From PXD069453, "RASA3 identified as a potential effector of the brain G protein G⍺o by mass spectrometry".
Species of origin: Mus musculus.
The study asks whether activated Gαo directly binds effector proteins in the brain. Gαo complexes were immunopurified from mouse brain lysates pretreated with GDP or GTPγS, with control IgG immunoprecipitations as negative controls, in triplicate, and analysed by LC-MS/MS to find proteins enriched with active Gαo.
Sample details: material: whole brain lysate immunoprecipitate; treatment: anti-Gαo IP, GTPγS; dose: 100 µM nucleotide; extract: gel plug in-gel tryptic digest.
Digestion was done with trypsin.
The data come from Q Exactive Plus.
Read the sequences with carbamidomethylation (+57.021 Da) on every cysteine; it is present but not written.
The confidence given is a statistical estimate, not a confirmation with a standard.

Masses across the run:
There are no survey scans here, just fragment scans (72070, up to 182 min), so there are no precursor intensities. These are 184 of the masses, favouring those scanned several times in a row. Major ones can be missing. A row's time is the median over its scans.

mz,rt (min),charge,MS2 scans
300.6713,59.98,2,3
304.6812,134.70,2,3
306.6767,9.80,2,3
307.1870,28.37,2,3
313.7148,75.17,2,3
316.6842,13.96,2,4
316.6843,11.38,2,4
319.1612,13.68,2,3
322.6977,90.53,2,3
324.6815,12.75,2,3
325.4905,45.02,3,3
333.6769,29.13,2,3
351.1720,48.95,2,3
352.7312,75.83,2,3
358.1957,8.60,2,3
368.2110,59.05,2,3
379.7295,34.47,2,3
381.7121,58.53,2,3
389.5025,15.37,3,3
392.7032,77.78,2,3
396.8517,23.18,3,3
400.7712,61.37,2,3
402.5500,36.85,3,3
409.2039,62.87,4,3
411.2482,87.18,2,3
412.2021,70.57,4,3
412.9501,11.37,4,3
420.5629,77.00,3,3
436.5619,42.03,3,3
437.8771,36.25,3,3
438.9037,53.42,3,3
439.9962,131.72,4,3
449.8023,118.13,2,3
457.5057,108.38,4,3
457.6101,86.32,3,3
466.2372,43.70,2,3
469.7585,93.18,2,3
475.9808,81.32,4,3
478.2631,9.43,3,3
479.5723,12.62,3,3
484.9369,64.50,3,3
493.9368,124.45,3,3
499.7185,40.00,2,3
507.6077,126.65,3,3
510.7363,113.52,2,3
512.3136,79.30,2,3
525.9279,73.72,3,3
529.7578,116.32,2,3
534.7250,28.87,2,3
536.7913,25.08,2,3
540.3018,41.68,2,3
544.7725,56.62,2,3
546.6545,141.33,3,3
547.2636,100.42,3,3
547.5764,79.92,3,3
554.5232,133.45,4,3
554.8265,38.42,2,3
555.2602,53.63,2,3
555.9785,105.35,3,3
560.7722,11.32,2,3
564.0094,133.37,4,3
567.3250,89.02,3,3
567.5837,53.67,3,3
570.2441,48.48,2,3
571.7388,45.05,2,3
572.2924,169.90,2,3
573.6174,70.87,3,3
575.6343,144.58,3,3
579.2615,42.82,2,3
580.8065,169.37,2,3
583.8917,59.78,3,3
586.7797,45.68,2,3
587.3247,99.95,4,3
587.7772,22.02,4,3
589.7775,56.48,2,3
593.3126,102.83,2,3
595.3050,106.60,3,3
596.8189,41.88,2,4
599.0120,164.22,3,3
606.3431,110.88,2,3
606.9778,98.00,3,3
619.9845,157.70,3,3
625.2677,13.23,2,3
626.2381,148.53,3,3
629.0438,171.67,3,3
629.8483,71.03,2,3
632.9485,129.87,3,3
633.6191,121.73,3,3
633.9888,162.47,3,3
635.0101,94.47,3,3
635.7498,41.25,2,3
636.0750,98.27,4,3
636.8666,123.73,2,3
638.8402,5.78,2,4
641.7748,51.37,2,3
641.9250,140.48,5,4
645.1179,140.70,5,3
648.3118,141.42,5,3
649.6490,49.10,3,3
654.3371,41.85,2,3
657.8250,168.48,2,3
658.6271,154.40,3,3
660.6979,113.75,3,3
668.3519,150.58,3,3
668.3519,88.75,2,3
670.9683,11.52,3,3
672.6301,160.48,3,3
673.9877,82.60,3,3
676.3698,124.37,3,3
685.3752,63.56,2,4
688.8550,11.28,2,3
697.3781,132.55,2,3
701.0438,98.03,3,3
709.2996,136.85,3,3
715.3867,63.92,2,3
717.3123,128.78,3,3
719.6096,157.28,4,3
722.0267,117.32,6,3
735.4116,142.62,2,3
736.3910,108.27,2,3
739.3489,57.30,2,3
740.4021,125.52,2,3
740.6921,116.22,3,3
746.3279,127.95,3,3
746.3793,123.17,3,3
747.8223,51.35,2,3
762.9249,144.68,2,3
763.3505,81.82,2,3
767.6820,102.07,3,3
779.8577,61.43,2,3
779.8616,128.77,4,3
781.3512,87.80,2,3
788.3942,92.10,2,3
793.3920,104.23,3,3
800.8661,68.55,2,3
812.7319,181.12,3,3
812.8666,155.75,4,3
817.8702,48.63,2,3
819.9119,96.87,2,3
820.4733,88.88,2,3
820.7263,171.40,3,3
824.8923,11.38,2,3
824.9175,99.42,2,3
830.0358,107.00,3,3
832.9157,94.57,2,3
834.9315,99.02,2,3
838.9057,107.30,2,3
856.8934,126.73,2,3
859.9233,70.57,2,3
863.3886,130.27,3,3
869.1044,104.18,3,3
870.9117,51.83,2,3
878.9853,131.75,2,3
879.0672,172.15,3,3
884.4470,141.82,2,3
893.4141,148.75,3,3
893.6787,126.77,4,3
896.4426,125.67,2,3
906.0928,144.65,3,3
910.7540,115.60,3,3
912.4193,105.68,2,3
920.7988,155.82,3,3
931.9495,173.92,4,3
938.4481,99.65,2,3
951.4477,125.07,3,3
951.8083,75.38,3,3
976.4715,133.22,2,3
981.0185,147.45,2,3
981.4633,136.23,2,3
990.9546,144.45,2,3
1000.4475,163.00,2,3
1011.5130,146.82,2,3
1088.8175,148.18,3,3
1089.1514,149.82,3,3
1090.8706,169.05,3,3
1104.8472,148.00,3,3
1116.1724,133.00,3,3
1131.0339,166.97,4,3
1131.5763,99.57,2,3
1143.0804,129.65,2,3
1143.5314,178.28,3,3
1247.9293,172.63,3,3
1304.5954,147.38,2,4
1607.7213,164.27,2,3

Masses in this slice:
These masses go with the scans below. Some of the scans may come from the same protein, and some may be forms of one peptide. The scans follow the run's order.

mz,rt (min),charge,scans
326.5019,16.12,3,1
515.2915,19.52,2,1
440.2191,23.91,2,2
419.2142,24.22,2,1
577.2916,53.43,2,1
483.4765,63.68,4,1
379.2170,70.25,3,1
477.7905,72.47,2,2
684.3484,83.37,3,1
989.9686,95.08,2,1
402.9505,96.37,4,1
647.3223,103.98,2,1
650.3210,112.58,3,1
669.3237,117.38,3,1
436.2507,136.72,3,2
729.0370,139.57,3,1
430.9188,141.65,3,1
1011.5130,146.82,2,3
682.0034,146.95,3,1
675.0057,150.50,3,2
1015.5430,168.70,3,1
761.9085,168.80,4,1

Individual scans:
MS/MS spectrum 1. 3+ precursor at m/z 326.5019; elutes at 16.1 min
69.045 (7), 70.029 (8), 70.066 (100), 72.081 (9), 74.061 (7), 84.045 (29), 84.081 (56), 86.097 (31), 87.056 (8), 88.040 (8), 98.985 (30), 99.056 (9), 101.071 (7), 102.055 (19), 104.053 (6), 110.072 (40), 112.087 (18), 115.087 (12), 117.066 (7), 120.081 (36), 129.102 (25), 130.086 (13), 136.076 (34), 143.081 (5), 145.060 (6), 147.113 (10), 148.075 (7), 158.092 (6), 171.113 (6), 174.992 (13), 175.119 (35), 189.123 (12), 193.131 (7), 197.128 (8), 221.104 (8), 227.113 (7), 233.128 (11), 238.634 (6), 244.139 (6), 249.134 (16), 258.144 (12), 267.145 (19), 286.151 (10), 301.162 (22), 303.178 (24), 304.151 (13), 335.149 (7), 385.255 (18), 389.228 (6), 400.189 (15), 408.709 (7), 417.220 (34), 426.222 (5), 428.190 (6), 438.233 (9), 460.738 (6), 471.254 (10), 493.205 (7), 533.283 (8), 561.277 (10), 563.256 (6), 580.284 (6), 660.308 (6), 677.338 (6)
Suggested sequence: GSRPYNQR
Posterior probability: 99%
Other possibilities: n/a
Annotation: 175.119 -> y1+, 303.178 -> y2+, 417.220 -> y3+, 580.284 -> y4+, 677.338 -> y5+, 460.738 -> y7++, 145.060 -> b2+, 301.162 -> b3+, 561.277 -> b5+, 158.092 -> y1-NH3+, 286.151 -> y2-NH3+, 563.256 -> y4-NH3+, 660.308 -> y5-NH3+, 408.709 -> y6-NH3++, 117.066 -> a2+, 533.283 -> a5+, 70.066 -> imm P, 84.045 -> imm Q-NH3, 87.056 -> imm N, 101.071 -> imm Q, 112.087 -> imm R-NH3, 136.076 -> imm Y

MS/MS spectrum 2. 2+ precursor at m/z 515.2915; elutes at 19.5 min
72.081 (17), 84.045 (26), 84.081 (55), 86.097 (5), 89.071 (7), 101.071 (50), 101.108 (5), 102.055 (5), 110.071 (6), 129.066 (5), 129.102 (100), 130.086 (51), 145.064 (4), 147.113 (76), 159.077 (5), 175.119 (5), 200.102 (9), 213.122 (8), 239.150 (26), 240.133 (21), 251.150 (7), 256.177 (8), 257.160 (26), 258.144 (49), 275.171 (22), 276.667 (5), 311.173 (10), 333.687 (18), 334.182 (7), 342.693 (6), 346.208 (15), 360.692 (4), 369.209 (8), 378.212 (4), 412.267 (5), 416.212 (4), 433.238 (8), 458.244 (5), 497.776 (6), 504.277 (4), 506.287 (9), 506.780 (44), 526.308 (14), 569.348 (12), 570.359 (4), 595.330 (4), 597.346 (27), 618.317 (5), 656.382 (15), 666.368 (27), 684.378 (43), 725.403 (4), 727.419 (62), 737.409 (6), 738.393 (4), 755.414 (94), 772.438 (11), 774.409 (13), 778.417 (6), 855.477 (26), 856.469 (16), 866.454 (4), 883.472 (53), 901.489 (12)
Suggested sequence: VRGVNASAQK
Posterior probability: 99%
Other possibilities: n/a
Annotation: 147.113 -> y1+, 275.171 -> y2+, 346.208 -> y3+, 433.238 -> y4+, 504.277 -> y5+, 618.317 -> y6+, 774.409 -> y8+, 256.177 -> b2+, 412.267 -> b4+, 526.308 -> b5+, 597.346 -> b6+, 684.378 -> b7+, 342.693 -> b7++, 755.414 -> b8+, 378.212 -> b8++, 883.472 -> b9+, 129.102 -> y1-H2O+, 130.086 -> y1-NH3+, 257.160 -> y2-H2O+, 258.144 -> y2-NH3+, 416.212 -> y4-NH3+, 239.150 -> b2-NH3+, 666.368 -> b7-H2O+, 333.687 -> b7-H2O++, 334.182 -> b7-NH3++, 737.409 -> b8-H2O+, 738.393 -> b8-NH3+, 369.209 -> b8-H2O++, 866.454 -> b9-NH3+, 569.348 -> a6+, 656.382 -> a7+, 727.419 -> a8+, 855.477 -> a9+, 506.287 -> precursor-H2O++, 506.780 -> precursor-NH3++, 159.077 -> int(AS), 200.102 -> int(AQ), 72.081 -> imm V, 84.045 -> imm Q-NH3, 84.081 -> imm K-NH3, 101.071 -> imm Q, 101.108 -> imm K

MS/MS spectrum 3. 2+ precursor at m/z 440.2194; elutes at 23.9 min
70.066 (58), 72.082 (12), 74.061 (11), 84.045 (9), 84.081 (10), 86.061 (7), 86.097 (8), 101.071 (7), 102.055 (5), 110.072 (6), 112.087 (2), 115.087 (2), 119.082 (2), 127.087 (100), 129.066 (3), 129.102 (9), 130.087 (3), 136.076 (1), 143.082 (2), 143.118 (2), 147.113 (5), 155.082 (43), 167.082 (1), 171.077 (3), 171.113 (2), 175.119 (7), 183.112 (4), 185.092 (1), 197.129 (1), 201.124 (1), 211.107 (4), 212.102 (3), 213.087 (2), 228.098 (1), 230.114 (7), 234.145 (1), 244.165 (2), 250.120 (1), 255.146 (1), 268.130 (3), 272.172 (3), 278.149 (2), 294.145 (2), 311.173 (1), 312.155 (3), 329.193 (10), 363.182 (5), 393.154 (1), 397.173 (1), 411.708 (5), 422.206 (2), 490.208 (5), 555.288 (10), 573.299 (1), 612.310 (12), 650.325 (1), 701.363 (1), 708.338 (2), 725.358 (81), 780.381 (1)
Suggested sequence: [+42.0106]-GAPGEPGPR
Posterior probability: 50%
Other possibilities: n/a
Annotation: 175.119 -> y1+, 272.172 -> y2+, 329.193 -> y3+, 555.288 -> y5+, 278.149 -> y5++, 612.310 -> y6+, 171.077 -> b2+, 268.130 -> b3+, 255.146 -> y2-NH3+, 250.120 -> b3-H2O+, 143.082 -> a2+, 70.066 -> imm P, 84.045 -> imm E-H2O, 102.055 -> imm E, 112.087 -> imm R-NH3

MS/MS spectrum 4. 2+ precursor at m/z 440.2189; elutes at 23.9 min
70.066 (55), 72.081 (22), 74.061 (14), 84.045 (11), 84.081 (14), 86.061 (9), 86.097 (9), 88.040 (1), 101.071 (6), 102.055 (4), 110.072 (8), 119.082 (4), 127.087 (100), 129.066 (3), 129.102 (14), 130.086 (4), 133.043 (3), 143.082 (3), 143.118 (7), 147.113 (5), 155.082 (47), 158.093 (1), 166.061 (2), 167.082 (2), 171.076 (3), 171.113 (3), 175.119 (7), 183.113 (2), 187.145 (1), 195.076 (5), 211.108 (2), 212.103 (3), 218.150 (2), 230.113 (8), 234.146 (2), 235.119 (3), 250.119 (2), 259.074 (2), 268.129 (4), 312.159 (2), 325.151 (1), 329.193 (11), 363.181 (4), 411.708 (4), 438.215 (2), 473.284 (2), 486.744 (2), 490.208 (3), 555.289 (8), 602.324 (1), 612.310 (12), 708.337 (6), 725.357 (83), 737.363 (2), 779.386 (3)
Suggested sequence: [+42.0106]-GAPGEPGPR
Posterior probability: 35%
Other possibilities: n/a
Annotation: 175.119 -> y1+, 329.193 -> y3+, 555.289 -> y5+, 612.310 -> y6+, 171.076 -> b2+, 268.129 -> b3+, 325.151 -> b4+, 158.093 -> y1-NH3+, 250.119 -> b3-H2O+, 143.082 -> a2+, 70.066 -> imm P, 84.045 -> imm E-H2O, 102.055 -> imm E

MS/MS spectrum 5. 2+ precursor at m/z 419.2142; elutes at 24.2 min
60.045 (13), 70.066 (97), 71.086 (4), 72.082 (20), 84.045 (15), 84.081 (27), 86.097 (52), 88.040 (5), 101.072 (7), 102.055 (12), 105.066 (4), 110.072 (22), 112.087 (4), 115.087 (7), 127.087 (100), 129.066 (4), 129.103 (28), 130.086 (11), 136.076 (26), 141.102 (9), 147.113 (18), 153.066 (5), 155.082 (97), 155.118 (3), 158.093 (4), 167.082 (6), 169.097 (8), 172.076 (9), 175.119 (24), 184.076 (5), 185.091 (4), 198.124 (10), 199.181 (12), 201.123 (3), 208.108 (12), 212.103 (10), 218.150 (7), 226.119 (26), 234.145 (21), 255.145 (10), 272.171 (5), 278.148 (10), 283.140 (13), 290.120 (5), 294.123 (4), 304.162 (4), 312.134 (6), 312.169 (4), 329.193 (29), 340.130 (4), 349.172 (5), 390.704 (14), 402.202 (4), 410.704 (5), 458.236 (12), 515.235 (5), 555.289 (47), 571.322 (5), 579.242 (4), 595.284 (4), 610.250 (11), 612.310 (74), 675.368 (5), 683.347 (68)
Suggested sequence: GAPGPEGPR
Posterior probability: 40%
Other possibilities: GAPGEPGPR, probability 30%
The order of two neighbouring residues is in doubt.
Annotation under the best match: 175.119 -> y1+, 272.171 -> y2+, 329.193 -> y3+, 458.236 -> y4+, 555.289 -> y5+, 278.148 -> y5++, 612.310 -> y6+, 390.704 -> y8++, 129.066 -> b2+, 226.119 -> b3+, 283.140 -> b4+, 158.093 -> y1-NH3+, 255.145 -> y2-NH3+, 312.169 -> y3-NH3+, 595.284 -> y6-NH3+, 208.108 -> b3-H2O+, 101.072 -> a2+, 198.124 -> a3+, 410.704 -> precursor-NH3++, 70.066 -> imm P, 84.045 -> imm E-H2O, 102.055 -> imm E, 112.087 -> imm R-NH3

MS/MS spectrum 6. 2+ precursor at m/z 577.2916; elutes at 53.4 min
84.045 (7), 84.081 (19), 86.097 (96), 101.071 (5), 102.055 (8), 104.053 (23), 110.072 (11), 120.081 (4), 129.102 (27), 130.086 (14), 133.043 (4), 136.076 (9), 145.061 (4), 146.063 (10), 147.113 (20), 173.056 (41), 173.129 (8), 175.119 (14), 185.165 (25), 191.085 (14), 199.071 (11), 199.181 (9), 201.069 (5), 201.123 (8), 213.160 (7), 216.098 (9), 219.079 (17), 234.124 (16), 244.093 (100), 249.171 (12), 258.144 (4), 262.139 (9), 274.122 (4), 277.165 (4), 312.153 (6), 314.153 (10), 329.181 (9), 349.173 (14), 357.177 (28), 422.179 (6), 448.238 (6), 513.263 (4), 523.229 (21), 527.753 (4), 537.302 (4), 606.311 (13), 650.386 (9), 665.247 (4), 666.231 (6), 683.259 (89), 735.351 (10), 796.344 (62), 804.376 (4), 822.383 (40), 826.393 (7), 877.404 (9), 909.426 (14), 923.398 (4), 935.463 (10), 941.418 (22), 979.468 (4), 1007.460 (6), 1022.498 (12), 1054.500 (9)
Suggested sequence: VLDNAIETEK plus a sodium ion in place of a proton (+21.982 Da), site not determined
Posterior probability: 65%
Other possibilities: n/a
Annotation: 147.113 -> y1+, 826.393 -> y7+, 941.418 -> y8+, 1054.500 -> y9+, 527.753 -> y9++, 213.160 -> b2+, 513.263 -> b5+, 1007.460 -> b9+, 129.102 -> y1-H2O+, 130.086 -> y1-NH3+, 258.144 -> y2-H2O+, 312.153 -> y5-H2O++, 923.398 -> y8-H2O+, 185.165 -> a2+, 979.468 -> a9+, 84.045 -> imm E-H2O, 84.081 -> imm K-NH3, 86.097 -> imm L/I, 102.055 -> imm E

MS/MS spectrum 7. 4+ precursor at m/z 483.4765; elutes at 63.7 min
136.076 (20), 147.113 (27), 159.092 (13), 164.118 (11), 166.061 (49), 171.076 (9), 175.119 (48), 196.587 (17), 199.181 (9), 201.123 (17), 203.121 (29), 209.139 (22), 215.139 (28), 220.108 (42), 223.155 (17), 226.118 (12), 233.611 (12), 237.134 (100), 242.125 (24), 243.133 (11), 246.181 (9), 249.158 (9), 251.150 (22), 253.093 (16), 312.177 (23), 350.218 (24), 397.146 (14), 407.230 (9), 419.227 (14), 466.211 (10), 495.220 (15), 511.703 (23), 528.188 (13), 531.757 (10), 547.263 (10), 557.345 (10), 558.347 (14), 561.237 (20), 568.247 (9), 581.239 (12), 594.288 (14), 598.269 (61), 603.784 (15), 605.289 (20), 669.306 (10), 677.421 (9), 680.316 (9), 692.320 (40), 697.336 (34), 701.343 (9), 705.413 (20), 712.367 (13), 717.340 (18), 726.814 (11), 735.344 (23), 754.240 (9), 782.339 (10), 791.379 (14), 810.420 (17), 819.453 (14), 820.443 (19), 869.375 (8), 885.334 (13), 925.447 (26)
Suggested sequence: VHLEN[+0.9840]MGSHDIVDGNHR
Posterior probability: 99%
Other possibilities: n/a
Annotation: 175.119 -> y1+, 312.177 -> y2+, 242.125 -> y4++, 598.269 -> y5+, 697.336 -> y6+, 810.420 -> y7+, 925.447 -> y8+, 531.757 -> y9++, 603.784 -> y11++, 669.306 -> y12++, 726.814 -> y13++, 237.134 -> b2+, 350.218 -> b3+, 594.288 -> b5+, 869.375 -> b8+, 561.237 -> b10++, 466.211 -> y4-NH3+, 233.611 -> y4-NH3++, 581.239 -> y5-NH3+, 680.316 -> y6-NH3+, 209.139 -> a2+, 215.139 -> int(LE-CO), 223.155 -> int(HL-CO), 243.133 -> int(LE), 251.150 -> int(HL), 253.093 -> int(HD), 397.146 -> int(GSHD), 495.220 -> int(HLEN[+0.9840])

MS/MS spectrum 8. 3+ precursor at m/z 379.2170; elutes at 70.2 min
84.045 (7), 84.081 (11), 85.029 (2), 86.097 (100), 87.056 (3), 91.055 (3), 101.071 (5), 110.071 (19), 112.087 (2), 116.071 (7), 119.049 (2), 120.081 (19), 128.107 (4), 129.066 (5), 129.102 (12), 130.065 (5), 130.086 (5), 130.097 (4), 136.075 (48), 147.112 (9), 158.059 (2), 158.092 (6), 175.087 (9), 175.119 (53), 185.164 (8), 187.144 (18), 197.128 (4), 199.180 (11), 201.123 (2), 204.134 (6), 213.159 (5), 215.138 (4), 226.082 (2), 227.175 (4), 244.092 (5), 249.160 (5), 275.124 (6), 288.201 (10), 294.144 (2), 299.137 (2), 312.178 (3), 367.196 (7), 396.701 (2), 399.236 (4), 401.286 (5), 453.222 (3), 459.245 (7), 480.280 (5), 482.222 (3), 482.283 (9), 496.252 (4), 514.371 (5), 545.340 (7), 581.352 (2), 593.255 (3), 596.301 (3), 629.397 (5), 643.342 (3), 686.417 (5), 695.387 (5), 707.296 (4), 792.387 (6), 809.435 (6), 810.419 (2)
Suggested sequence: VLLLSQDYGK
Posterior probability: 98%
Other possibilities: n/a
Annotation: 147.112 -> y1+, 204.134 -> y2+, 367.196 -> y3+, 482.222 -> y4+, 213.159 -> b2+, 129.102 -> y1-H2O+, 130.086 -> y1-NH3+, 593.255 -> y5-NH3+, 792.387 -> y7-H2O+, 396.701 -> y7-H2O++, 185.164 -> a2+, 84.045 -> imm Q-NH3, 84.081 -> imm K-NH3, 86.097 -> imm L/I, 101.071 -> imm Q, 136.075 -> imm Y

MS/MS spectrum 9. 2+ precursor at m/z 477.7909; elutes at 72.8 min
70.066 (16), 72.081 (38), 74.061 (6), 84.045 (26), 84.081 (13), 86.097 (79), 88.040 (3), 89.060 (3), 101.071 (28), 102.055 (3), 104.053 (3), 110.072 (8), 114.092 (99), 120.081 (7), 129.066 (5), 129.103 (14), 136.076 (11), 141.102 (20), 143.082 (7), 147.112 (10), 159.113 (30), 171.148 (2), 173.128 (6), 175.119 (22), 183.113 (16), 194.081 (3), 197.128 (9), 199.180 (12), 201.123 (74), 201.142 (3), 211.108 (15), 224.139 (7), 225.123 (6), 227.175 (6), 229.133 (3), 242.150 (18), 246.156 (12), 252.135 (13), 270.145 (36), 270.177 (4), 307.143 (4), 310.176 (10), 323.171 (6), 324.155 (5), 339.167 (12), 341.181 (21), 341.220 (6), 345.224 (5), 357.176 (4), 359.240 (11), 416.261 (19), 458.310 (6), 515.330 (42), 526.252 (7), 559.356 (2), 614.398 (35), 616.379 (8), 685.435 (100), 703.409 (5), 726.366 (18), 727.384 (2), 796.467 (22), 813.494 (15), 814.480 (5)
Suggested sequence: [+42.0106]-VQAVVAVAR
Posterior probability: 80%
Other possibilities: n/a
Annotation: 175.119 -> y1+, 246.156 -> y2+, 345.224 -> y3+, 416.261 -> y4+, 515.330 -> y5+, 614.398 -> y6+, 685.435 -> y7+, 813.494 -> y8+, 270.145 -> b2+, 341.181 -> b3+, 796.467 -> y8-NH3+, 252.135 -> b2-H2O+, 323.171 -> b3-H2O+, 324.155 -> b3-NH3+, 114.092 -> a1+, 242.150 -> a2+, 341.220 -> int(AVVA), 72.081 -> imm V, 84.045 -> imm Q-NH3, 101.071 -> imm Q

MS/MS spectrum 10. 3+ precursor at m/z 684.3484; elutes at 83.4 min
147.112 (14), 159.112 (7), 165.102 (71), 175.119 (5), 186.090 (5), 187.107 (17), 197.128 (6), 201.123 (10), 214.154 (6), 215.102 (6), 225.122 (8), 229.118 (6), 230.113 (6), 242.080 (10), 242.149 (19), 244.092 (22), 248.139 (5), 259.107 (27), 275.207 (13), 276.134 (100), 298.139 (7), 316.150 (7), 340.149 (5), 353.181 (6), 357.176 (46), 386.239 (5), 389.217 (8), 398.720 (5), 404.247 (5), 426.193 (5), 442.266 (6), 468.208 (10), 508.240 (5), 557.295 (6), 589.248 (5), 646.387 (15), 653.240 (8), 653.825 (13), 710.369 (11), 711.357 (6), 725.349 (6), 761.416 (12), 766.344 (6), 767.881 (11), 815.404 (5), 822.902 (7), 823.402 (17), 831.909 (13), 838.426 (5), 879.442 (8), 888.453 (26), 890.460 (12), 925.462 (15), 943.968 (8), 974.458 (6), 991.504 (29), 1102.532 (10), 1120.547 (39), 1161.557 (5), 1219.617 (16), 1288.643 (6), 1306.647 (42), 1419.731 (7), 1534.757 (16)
Suggested sequence: FQIQDISVETEDNKEKK
Posterior probability: 99%
Other possibilities: n/a
Annotation: 147.112 -> y1+, 275.207 -> y2+, 404.247 -> y3+, 646.387 -> y5+, 761.416 -> y6+, 890.460 -> y7+, 991.504 -> y8+, 1120.547 -> y9+, 1219.617 -> y10+, 1306.647 -> y11+, 653.825 -> y11++, 1419.731 -> y12+, 710.369 -> y12++, 1534.757 -> y13+, 767.881 -> y13++, 831.909 -> y14++, 888.453 -> y15++, 276.134 -> b2+, 389.217 -> b3+, 386.239 -> y3-H2O+, 1102.532 -> y9-H2O+, 1288.643 -> y11-H2O+, 822.902 -> y14-H2O++, 823.402 -> y14-NH3++, 879.442 -> y15-H2O++, 259.107 -> b2-NH3+, 248.139 -> a2+, 159.112 -> int(SV-CO), 187.107 -> int(SV), 201.123 -> int(IS), 214.154 -> int(QI-CO), 229.118 -> int(DI), 242.149 -> int(QI), 244.092 -> int(QD), 298.139 -> int(DIS-H2O), 316.150 -> int(DIS), 357.176 -> int(IQD)

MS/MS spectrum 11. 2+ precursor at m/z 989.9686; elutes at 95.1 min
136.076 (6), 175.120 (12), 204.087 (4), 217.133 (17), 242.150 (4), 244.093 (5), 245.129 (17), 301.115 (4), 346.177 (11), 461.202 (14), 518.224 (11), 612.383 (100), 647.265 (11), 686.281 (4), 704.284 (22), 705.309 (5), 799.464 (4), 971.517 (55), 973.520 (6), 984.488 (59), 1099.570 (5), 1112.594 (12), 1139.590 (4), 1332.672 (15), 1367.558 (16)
Suggested sequence: [+26.0157]-FATDGEGYKPCDPQVIR
Posterior probability: 85%
Other possibilities: n/a
Annotation: 175.120 -> y1+, 612.383 -> y5+, 984.488 -> y8+, 1112.594 -> y9+, 1332.672 -> y11+, 245.129 -> b2+, 346.177 -> b3+, 461.202 -> b4+, 518.224 -> b5+, 647.265 -> b6+, 704.284 -> b7+, 1367.558 -> b12+, 686.281 -> b7-H2O+, 217.133 -> a2+, 244.093 -> int(GEG), 136.076 -> imm Y

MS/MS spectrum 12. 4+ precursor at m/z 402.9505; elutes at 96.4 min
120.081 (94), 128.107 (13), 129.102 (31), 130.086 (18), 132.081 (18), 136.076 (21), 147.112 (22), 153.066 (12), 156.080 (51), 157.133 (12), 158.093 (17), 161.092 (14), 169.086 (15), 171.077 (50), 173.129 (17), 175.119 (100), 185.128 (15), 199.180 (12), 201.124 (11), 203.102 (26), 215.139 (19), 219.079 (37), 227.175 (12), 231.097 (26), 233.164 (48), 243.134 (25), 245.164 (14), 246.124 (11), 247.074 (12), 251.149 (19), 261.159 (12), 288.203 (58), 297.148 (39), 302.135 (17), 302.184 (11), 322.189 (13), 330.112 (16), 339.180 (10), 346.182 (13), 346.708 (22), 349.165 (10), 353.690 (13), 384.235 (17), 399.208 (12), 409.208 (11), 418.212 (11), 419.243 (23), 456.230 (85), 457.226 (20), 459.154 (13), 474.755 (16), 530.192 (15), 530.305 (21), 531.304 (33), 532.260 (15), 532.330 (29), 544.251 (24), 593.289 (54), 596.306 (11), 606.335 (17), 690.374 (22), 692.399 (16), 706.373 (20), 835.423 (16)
Suggested sequence: unidentified

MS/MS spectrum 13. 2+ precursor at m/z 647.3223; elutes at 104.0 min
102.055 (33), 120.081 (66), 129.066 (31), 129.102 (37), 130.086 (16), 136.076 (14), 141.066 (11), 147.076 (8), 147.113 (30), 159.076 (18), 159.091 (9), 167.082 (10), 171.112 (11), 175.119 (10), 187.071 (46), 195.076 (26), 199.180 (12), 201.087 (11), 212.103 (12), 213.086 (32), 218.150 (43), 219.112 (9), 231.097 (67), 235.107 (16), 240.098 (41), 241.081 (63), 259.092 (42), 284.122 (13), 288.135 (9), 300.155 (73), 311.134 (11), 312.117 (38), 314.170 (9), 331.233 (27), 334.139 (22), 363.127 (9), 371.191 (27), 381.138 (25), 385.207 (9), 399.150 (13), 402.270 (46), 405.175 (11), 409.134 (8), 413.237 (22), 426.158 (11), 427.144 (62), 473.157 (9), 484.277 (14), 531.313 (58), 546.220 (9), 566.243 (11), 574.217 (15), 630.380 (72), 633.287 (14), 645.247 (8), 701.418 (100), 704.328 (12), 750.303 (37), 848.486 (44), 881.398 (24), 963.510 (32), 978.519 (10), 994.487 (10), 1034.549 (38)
Suggested sequence: DALLLW[+15.9949]CQMK
Posterior probability: 50%
Other possibilities: DALLLWCQM[+15.9949]K, probability 20%
The site of the modification is ambiguous.
Annotation under the best match: 147.113 -> y1+, 566.243 -> y4+, 881.398 -> y6+, 994.487 -> y7+, 187.071 -> b2+, 300.155 -> b3+, 413.237 -> b4+, 129.102 -> y1-H2O+, 130.086 -> y1-NH3+, 159.076 -> a2+, 159.091 -> imm W

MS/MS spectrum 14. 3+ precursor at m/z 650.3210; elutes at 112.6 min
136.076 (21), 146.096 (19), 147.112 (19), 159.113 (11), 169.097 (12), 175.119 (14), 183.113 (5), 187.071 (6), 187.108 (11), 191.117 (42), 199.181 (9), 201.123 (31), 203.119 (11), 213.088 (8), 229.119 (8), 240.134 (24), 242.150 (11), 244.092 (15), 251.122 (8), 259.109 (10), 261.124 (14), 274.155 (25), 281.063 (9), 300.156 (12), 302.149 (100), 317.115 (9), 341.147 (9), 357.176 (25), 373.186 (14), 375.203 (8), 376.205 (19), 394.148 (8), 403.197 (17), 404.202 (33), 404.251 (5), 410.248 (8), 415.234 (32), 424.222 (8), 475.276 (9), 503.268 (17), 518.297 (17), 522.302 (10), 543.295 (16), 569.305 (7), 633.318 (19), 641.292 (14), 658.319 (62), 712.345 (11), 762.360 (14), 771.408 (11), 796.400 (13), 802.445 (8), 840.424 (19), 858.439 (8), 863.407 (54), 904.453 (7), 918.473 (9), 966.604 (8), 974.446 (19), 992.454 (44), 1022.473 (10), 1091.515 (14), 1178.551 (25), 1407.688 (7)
Suggested sequence: [+26.0157]-FQIQDISVETEDNKEK
Posterior probability: 90%
Other possibilities: n/a
Annotation: 147.112 -> y1+, 404.251 -> y3+, 518.297 -> y4+, 633.318 -> y5+, 762.360 -> y6+, 863.407 -> y7+, 992.454 -> y8+, 1091.515 -> y9+, 1178.551 -> y10+, 302.149 -> b2+, 415.234 -> b3+, 543.295 -> b4+, 658.319 -> b5+, 771.408 -> b6+, 858.439 -> b7+, 974.446 -> y8-H2O+, 641.292 -> b5-NH3+, 840.424 -> b7-H2O+, 146.096 -> a1+, 274.155 -> a2+, 159.113 -> int(SV-CO), 169.097 -> int(SV-H2O), 183.113 -> int(IS-H2O), 187.108 -> int(SV), 201.123 -> int(IS), 229.119 -> int(DI), 242.150 -> int(QI), 244.092 -> int(QD), 357.176 -> int(IQD)

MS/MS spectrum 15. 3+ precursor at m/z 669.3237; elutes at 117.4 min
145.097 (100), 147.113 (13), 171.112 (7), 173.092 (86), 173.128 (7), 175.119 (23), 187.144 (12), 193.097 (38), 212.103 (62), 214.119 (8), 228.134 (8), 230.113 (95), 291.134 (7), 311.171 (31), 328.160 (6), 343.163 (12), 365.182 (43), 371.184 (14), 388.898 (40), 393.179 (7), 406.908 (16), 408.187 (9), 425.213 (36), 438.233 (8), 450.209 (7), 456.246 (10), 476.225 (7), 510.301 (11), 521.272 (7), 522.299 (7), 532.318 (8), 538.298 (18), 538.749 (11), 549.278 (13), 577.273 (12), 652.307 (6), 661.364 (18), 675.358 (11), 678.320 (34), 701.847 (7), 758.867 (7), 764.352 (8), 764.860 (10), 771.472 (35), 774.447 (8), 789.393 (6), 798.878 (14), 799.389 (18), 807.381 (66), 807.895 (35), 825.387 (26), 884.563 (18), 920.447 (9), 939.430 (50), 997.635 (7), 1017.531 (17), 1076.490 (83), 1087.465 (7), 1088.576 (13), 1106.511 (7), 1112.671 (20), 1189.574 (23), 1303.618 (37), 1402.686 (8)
Suggested sequence: TAGYPNVNIHNFTTS[+27.9949]WR
Posterior probability: 55%
Other possibilities: TAGYPNVNIHNFT[+27.9949]TSWR, probability 25%; TAGYPNVNIHNFTT[+27.9949]SWR, probability 5%
The site of the modification is ambiguous.
Annotation under the best match: 175.119 -> y1+, 476.225 -> y3+, 577.273 -> y4+, 678.320 -> y5+, 825.387 -> y6+, 939.430 -> y7+, 1076.490 -> y8+, 538.749 -> y8++, 1189.574 -> y9+, 1303.618 -> y10+, 652.307 -> y10++, 1402.686 -> y11+, 701.847 -> y11++, 758.867 -> y12++, 173.092 -> b2+, 230.113 -> b3+, 393.179 -> b4+, 798.878 -> y13-NH3++, 212.103 -> b3-H2O+, 145.097 -> a2+, 365.182 -> a4+, 214.119 -> int(NV), 228.134 -> int(NI), 311.171 -> int(PNV), 328.160 -> int(NVN), 425.213 -> int(PNVN), 538.298 -> int(PNVNI), 675.358 -> int(PNVNIH)

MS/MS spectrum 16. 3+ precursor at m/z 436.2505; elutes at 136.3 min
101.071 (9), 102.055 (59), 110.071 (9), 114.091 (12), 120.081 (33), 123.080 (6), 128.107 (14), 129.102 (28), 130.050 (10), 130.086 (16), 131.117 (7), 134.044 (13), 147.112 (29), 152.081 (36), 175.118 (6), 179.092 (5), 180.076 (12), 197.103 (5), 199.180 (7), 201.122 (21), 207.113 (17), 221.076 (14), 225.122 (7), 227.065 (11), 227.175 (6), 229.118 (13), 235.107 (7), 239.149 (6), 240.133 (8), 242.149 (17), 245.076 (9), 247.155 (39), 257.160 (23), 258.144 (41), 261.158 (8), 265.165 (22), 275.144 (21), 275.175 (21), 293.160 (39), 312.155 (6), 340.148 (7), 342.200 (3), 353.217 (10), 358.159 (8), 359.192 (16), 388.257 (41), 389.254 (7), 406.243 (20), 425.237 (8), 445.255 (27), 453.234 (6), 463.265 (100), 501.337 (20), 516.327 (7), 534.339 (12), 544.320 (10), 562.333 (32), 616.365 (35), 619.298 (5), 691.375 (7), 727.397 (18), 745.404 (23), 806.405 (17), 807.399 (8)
Suggested sequence: [+42.0106]-HLLGVEDLLQK
Posterior probability: 85%
Other possibilities: n/a
Annotation: 147.112 -> y1+, 388.257 -> y3+, 501.337 -> y4+, 616.365 -> y5+, 745.404 -> y6+, 180.076 -> b1+, 293.160 -> b2+, 406.243 -> b3+, 463.265 -> b4+, 562.333 -> b5+, 691.375 -> b6+, 806.405 -> b7+, 129.102 -> y1-H2O+, 130.086 -> y1-NH3+, 257.160 -> y2-H2O+, 258.144 -> y2-NH3+, 727.397 -> y6-H2O+, 445.255 -> b4-H2O+, 544.320 -> b5-H2O+, 152.081 -> a1+, 265.165 -> a2+, 534.339 -> a5+, 199.180 -> int(LL-CO), 201.122 -> int(VE-CO), 227.065 -> int(ED-H2O), 227.175 -> int(LL), 229.118 -> int(VE), 242.149 -> int(LQ), 245.076 -> int(ED), 340.148 -> int(EDL-H2O), 342.200 -> int(DLL), 358.159 -> int(EDL), 101.071 -> imm Q, 102.055 -> imm E, 110.071 -> imm H

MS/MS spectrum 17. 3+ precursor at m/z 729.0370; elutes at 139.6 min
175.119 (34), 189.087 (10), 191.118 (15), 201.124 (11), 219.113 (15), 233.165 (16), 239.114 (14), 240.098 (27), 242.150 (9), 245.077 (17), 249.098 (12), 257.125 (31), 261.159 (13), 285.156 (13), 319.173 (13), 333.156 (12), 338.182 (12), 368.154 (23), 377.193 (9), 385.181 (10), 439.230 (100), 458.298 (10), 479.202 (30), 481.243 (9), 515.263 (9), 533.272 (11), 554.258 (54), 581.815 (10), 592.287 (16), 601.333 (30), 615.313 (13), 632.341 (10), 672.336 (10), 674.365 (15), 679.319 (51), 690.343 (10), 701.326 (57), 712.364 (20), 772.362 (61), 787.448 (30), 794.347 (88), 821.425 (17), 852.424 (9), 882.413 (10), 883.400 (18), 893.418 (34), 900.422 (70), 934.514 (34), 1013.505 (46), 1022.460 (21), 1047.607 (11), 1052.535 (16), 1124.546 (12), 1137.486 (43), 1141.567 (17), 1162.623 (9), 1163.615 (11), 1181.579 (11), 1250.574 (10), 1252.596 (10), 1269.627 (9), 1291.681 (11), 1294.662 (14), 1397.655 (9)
Suggested sequence: FANSLVGVQQQLQAFN[+0.9840]TYR
Posterior probability: 99%
Other possibilities: n/a
Annotation: 175.119 -> y1+, 338.182 -> y2+, 439.230 -> y3+, 554.258 -> y4+, 701.326 -> y5+, 772.362 -> y6+, 900.422 -> y7+, 1013.505 -> y8+, 1141.567 -> y9+, 1269.627 -> y10+, 219.113 -> b2+, 333.156 -> b3+, 533.272 -> b5+, 632.341 -> b6+, 882.413 -> y7-H2O+, 883.400 -> y7-NH3+, 1124.546 -> y9-NH3+, 1252.596 -> y10-NH3+, 690.343 -> y11-H2O++, 515.263 -> b5-H2O+, 615.313 -> b6-NH3+, 672.336 -> b7-NH3+, 191.118 -> a2+, 201.124 -> int(SL), 242.150 -> int(QL), 257.125 -> int(QQ), 285.156 -> int(GVQ), 385.181 -> int(QQQ)

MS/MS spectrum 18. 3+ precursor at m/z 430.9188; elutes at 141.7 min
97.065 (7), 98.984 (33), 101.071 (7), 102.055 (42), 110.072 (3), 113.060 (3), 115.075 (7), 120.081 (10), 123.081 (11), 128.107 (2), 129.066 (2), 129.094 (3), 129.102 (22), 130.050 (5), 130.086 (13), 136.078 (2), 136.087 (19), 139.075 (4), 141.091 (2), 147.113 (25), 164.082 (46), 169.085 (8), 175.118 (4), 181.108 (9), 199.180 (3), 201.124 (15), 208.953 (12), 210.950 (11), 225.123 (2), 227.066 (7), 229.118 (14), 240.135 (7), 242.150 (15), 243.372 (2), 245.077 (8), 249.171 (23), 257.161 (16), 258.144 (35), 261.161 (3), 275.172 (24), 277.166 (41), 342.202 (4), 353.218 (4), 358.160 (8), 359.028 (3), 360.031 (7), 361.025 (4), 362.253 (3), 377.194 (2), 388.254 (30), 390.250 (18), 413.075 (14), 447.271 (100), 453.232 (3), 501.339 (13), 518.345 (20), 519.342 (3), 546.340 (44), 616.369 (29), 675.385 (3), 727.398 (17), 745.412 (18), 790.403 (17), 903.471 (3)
Compared with scan 16, this peptide measures about 16.00 Da lighter. The peaks in common include that scan's y1+, y3+, y4+, y5+ and y6+. Shifted by that mass: scan 16's b1+ to 164.082, b2+ to 277.166, b3+ to 390.250, b4+ to 447.271, b5+ to 546.340.
Suggested sequence: [+26.0157]-HLLGVEDLLQK
Posterior probability: 90%
Other possibilities: n/a
Annotation: 147.113 -> y1+, 275.172 -> y2+, 388.254 -> y3+, 501.339 -> y4+, 616.369 -> y5+, 745.412 -> y6+, 164.082 -> b1+, 277.166 -> b2+, 390.250 -> b3+, 447.271 -> b4+, 546.340 -> b5+, 675.385 -> b6+, 790.403 -> b7+, 129.102 -> y1-H2O+, 130.086 -> y1-NH3+, 257.161 -> y2-H2O+, 258.144 -> y2-NH3+, 727.398 -> y6-H2O+, 136.087 -> a1+, 249.171 -> a2+, 362.253 -> a3+, 518.345 -> a5+, 201.124 -> int(VE-CO), 227.066 -> int(ED-H2O), 229.118 -> int(VE), 242.150 -> int(LQ), 245.077 -> int(ED), 342.202 -> int(DLL), 358.160 -> int(EDL), 101.071 -> imm Q, 102.055 -> imm E, 110.072 -> imm H

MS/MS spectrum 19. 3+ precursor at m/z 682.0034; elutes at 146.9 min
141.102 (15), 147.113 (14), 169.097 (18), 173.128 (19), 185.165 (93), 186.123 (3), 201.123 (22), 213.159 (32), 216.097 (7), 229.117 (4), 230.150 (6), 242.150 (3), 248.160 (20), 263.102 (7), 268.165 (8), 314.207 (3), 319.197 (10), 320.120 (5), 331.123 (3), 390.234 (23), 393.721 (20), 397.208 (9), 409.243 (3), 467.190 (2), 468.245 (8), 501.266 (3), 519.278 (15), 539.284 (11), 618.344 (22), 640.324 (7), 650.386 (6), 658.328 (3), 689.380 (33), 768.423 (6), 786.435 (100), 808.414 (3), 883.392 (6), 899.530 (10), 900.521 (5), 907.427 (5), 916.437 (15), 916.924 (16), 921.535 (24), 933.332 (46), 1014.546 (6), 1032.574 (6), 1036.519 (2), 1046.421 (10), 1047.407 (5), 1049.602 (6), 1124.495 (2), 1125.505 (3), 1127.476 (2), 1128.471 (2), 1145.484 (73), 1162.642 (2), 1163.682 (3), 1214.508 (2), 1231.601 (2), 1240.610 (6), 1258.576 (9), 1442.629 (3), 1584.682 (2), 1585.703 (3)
Suggested sequence: LVSQDNFGFDLPAVEAATK with a sodium ion in place of a proton (+21.982 Da) (unlocalised)
Posterior probability: 90%
Other possibilities: n/a
Annotation: 147.113 -> y1+, 248.160 -> y2+, 319.197 -> y3+, 390.234 -> y4+, 519.278 -> y5+, 618.344 -> y6+, 689.380 -> y7+, 786.435 -> y8+, 393.721 -> y8++, 1014.546 -> y10+, 213.159 -> b2+, 883.392 -> b8+, 1145.484 -> b10+, 1258.576 -> b11+, 230.150 -> y2-H2O+, 501.266 -> y5-H2O+, 768.423 -> y8-H2O+, 907.427 -> y17-H2O++, 1127.476 -> b10-H2O+, 185.165 -> a2+, 141.102 -> int(PA-CO), 169.097 -> int(PA), 201.123 -> int(DL-CO), 216.097 -> int(SQ), 229.117 -> int(DL), 263.102 -> int(FD), 268.165 -> int(PAV), 397.208 -> int(DLPA), 467.190 -> int(FGFD), 468.245 -> int(PAVEA), 539.284 -> int(PAVEAA), 1128.471 -> b10-H2O+ 13C

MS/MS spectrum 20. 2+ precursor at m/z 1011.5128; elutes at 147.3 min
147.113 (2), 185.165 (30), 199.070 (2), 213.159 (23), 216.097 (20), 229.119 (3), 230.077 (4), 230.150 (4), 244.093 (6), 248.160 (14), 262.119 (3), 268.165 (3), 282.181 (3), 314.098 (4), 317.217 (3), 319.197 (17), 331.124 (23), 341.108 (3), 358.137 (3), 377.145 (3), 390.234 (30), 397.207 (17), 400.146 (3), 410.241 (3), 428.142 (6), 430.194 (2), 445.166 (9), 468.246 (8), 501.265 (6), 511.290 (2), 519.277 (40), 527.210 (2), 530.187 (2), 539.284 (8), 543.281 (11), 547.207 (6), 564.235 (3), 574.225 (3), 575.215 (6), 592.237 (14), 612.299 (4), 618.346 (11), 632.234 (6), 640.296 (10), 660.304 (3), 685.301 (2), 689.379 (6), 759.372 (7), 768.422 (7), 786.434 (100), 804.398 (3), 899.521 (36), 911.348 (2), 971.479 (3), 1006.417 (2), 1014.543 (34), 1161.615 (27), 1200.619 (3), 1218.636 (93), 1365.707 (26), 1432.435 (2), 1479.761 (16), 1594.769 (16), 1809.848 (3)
Compared with scan 19, the neutral mass is about 21.98 Da lighter. Shared peaks include that scan's y2+, y3+, y4+, y5+, y6+, y7+, y8+ and y10+.
Suggested sequence: LVSQDNFGFDLPAVEAATK
Posterior probability: 99%
Other possibilities: n/a
Annotation: 147.113 -> y1+, 248.160 -> y2+, 319.197 -> y3+, 390.234 -> y4+, 519.277 -> y5+, 618.346 -> y6+, 689.379 -> y7+, 786.434 -> y8+, 899.521 -> y9+, 1014.543 -> y10+, 1161.615 -> y11+, 1218.636 -> y12+, 1365.707 -> y13+, 1479.761 -> y14+, 1594.769 -> y15+, 1809.848 -> y17+, 213.159 -> b2+, 543.281 -> b5+, 804.398 -> b7+, 230.150 -> y2-H2O+, 501.265 -> y5-H2O+, 768.422 -> y8-H2O+, 1200.619 -> y12-H2O+, 282.181 -> b3-H2O+, 410.241 -> b4-H2O+, 640.296 -> b6-NH3+, 185.165 -> a2+, 216.097 -> int(SQ), 229.119 -> int(DL), 230.077 -> int(DN), 244.093 -> int(QD), 262.119 -> int(NF), 268.165 -> int(PAV), 331.124 -> int(SQD), 358.137 -> int(QDN), 377.145 -> int(DNF), 397.207 -> int(DLPA), 430.194 -> int(VSQD), 445.166 -> int(SQDN), 468.246 -> int(PAVEA), 539.284 -> int(PAVEAA)

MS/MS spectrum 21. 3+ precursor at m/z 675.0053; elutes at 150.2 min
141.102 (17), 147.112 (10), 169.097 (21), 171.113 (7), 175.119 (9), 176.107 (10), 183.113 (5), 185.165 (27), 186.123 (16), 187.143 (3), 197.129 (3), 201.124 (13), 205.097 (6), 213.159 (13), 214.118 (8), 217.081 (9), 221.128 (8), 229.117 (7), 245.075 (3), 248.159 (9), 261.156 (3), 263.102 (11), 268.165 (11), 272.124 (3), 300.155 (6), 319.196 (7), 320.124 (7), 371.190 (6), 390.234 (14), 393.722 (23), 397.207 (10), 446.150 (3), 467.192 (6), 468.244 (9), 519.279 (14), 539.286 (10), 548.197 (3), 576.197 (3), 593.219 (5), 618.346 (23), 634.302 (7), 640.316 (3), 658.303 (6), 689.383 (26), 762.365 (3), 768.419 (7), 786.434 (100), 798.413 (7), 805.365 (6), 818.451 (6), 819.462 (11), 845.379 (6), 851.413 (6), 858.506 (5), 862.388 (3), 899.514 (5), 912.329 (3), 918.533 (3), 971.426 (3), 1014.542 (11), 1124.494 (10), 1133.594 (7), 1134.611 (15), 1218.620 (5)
Relative to scan 20, the neutral mass is about 0.98 Da heavier. The peaks in common include scan 20's y4+, y5+, y6+, y7+, y8+, y9+, y10+ and y12+. Shifted by that mass: that scan's b7+ to 805.365.
Suggested sequence: LVSQDN[+0.9840]FGFDLPAVEAATK
Posterior probability: 65%
Other possibilities: LVSQ[+0.9840]DNFGFDLPAVEAATK, probability 35%
The site of the modification is ambiguous.
Annotation under the best match: 147.112 -> y1+, 248.159 -> y2+, 319.196 -> y3+, 390.234 -> y4+, 519.279 -> y5+, 618.346 -> y6+, 689.383 -> y7+, 786.434 -> y8+, 393.722 -> y8++, 899.514 -> y9+, 1014.542 -> y10+, 1218.620 -> y12+, 213.159 -> b2+, 658.303 -> b6+, 805.365 -> b7+, 862.388 -> b8+, 1124.494 -> b10+, 768.419 -> y8-H2O+, 185.165 -> a2+, 141.102 -> int(PA-CO), 169.097 -> int(PA), 171.113 -> int(AV), 201.124 -> int(DL-CO), 205.097 -> int(FG), 229.117 -> int(DL), 263.102 -> int(N[+0.9840]F), 268.165 -> int(PAV), 272.124 -> int(EAA), 300.155 -> int(AVE), 320.124 -> int(N[+0.9840]FG), 371.190 -> int(AVEA), 397.207 -> int(DLPA), 446.150 -> int(SQDN[+0.9840]), 467.192 -> int(N[+0.9840]FGF), 468.244 -> int(PAVEA)

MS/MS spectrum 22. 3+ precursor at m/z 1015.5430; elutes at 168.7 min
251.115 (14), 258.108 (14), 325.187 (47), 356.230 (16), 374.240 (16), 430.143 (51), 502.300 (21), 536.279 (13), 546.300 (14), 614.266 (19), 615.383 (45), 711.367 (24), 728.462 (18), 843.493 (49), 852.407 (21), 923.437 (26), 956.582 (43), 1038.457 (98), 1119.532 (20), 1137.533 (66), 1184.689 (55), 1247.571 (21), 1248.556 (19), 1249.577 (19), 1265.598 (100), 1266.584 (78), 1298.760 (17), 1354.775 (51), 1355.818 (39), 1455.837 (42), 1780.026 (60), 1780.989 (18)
Suggested sequence: [+42.0106]-AHVTLGCAADVQPVQTGLDLLDILQQVK
Posterior probability: 70%
Other possibilities: n/a
Annotation: 374.240 -> y3+, 502.300 -> y4+, 615.383 -> y5+, 728.462 -> y6+, 843.493 -> y7+, 956.582 -> y8+, 1184.689 -> y10+, 1354.775 -> y12+, 1455.837 -> y13+, 1780.026 -> y16+, 251.115 -> b2+, 852.407 -> b8+, 923.437 -> b9+, 1038.457 -> b10+, 1137.533 -> b11+, 1265.598 -> b12+, 356.230 -> y6-NH3++, 546.300 -> b5-H2O+, 1119.532 -> b11-H2O+, 1247.571 -> b12-H2O+, 1248.556 -> b12-NH3+, 258.108 -> int(AAD), 325.187 -> int(VQP)

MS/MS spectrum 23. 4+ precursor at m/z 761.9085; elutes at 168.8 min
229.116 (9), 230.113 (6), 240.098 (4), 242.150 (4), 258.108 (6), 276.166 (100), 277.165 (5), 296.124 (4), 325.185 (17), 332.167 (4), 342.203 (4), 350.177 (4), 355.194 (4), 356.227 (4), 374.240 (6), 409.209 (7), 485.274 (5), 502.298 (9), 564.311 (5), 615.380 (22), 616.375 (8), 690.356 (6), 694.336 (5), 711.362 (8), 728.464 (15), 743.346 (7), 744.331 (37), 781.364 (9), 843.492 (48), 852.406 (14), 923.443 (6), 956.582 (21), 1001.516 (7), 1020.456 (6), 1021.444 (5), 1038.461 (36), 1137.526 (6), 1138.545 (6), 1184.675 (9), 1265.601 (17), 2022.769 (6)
Suggested sequence: [+42.0106]-AHVTLGCAADVQPVQTGLDLLDILQQVK
Posterior probability: 85%
Other possibilities: n/a
Annotation: 374.240 -> y3+, 502.298 -> y4+, 615.380 -> y5+, 728.464 -> y6+, 843.492 -> y7+, 956.582 -> y8+, 1184.675 -> y10+, 350.177 -> b3+, 564.311 -> b5+, 781.364 -> b7+, 852.406 -> b8+, 923.443 -> b9+, 1038.461 -> b10+, 1137.526 -> b11+, 1265.601 -> b12+, 485.274 -> y4-NH3+, 356.227 -> y6-NH3++, 332.167 -> b3-H2O+, 1020.456 -> b10-H2O+, 229.116 -> int(LD), 230.113 -> int(QT), 242.150 -> int(LQ), 258.108 -> int(AAD), 325.185 -> int(VQP), 342.203 -> int(LDL)

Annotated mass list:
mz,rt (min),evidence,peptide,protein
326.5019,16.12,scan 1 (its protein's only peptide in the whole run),GSRPYNQR,Pllp (rests on one peptide)
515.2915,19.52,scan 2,VRGVNASAQK,Sptbn1
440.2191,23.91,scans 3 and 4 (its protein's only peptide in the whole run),[+42.0106]-GAPGEPGPR (only a guess),"Col4a3, if the peptide is right (rests on one peptide)"
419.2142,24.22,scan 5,GAPGPEGPR (only a guess),-
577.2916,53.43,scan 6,"VLDNAIETEK plus a sodium ion in place of a proton (+21.982 Da), site not determined (uncertain)","Sptbn1, if the peptide is right"
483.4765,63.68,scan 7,VHLEN[+0.9840]MGSHDIVDGNHR,Sptbn1 (or a close relative)
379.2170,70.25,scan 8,VLLLSQDYGK,Sptbn1
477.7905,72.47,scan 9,[+42.0106]-VQAVVAVAR (uncertain),"Sptbn1, if the peptide is right"
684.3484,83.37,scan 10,FQIQDISVETEDNKEKK,Sptbn1
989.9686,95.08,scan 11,[+26.0157]-FATDGEGYKPCDPQVIR,Sptbn1
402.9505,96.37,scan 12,unassigned,-
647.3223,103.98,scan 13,DALLLW[+15.9949]CQMK (uncertain),"Sptbn1 (or a close relative), if the peptide is right"
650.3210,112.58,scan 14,[+26.0157]-FQIQDISVETEDNKEK,Sptbn1
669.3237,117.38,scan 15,TAGYPNVNIHNFTTS[+27.9949]WR (site uncertain),Sptbn1
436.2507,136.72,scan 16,[+42.0106]-HLLGVEDLLQK,Sptbn1
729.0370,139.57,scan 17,FANSLVGVQQQLQAFN[+0.9840]TYR,Sptbn1
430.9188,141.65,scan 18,[+26.0157]-HLLGVEDLLQK,Sptbn1
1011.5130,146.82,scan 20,LVSQDNFGFDLPAVEAATK,Sptbn1
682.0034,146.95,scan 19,"LVSQDNFGFDLPAVEAATK, carrying a sodium ion in place of a proton (+21.982 Da) at an undetermined site",Sptbn1
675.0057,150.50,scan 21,LVSQDN[+0.9840]FGFDLPAVEAATK (site uncertain),Sptbn1
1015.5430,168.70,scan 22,[+42.0106]-AHVTLGCAADVQPVQTGLDLLDILQQVK (uncertain),"Cnp, if the peptide is right"
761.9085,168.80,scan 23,[+42.0106]-AHVTLGCAADVQPVQTGLDLLDILQQVK,Cnp

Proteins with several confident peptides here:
- Scans 2, 7, 8, 10, 11, 14, 15, 16, 17, 18, 19, 20 and 21: 10 peptides of Spectrin beta chain, non-erythrocytic 1 (Sptbn1, Q62261). These scans cover residues 128-144, 157-173, 187-203, 330-348, 444-462, 549-569 and 584-610 of its 2363 residues. 1 of the peptides could also come from a close relative. Scans 6, 9 and 13 may belong here too.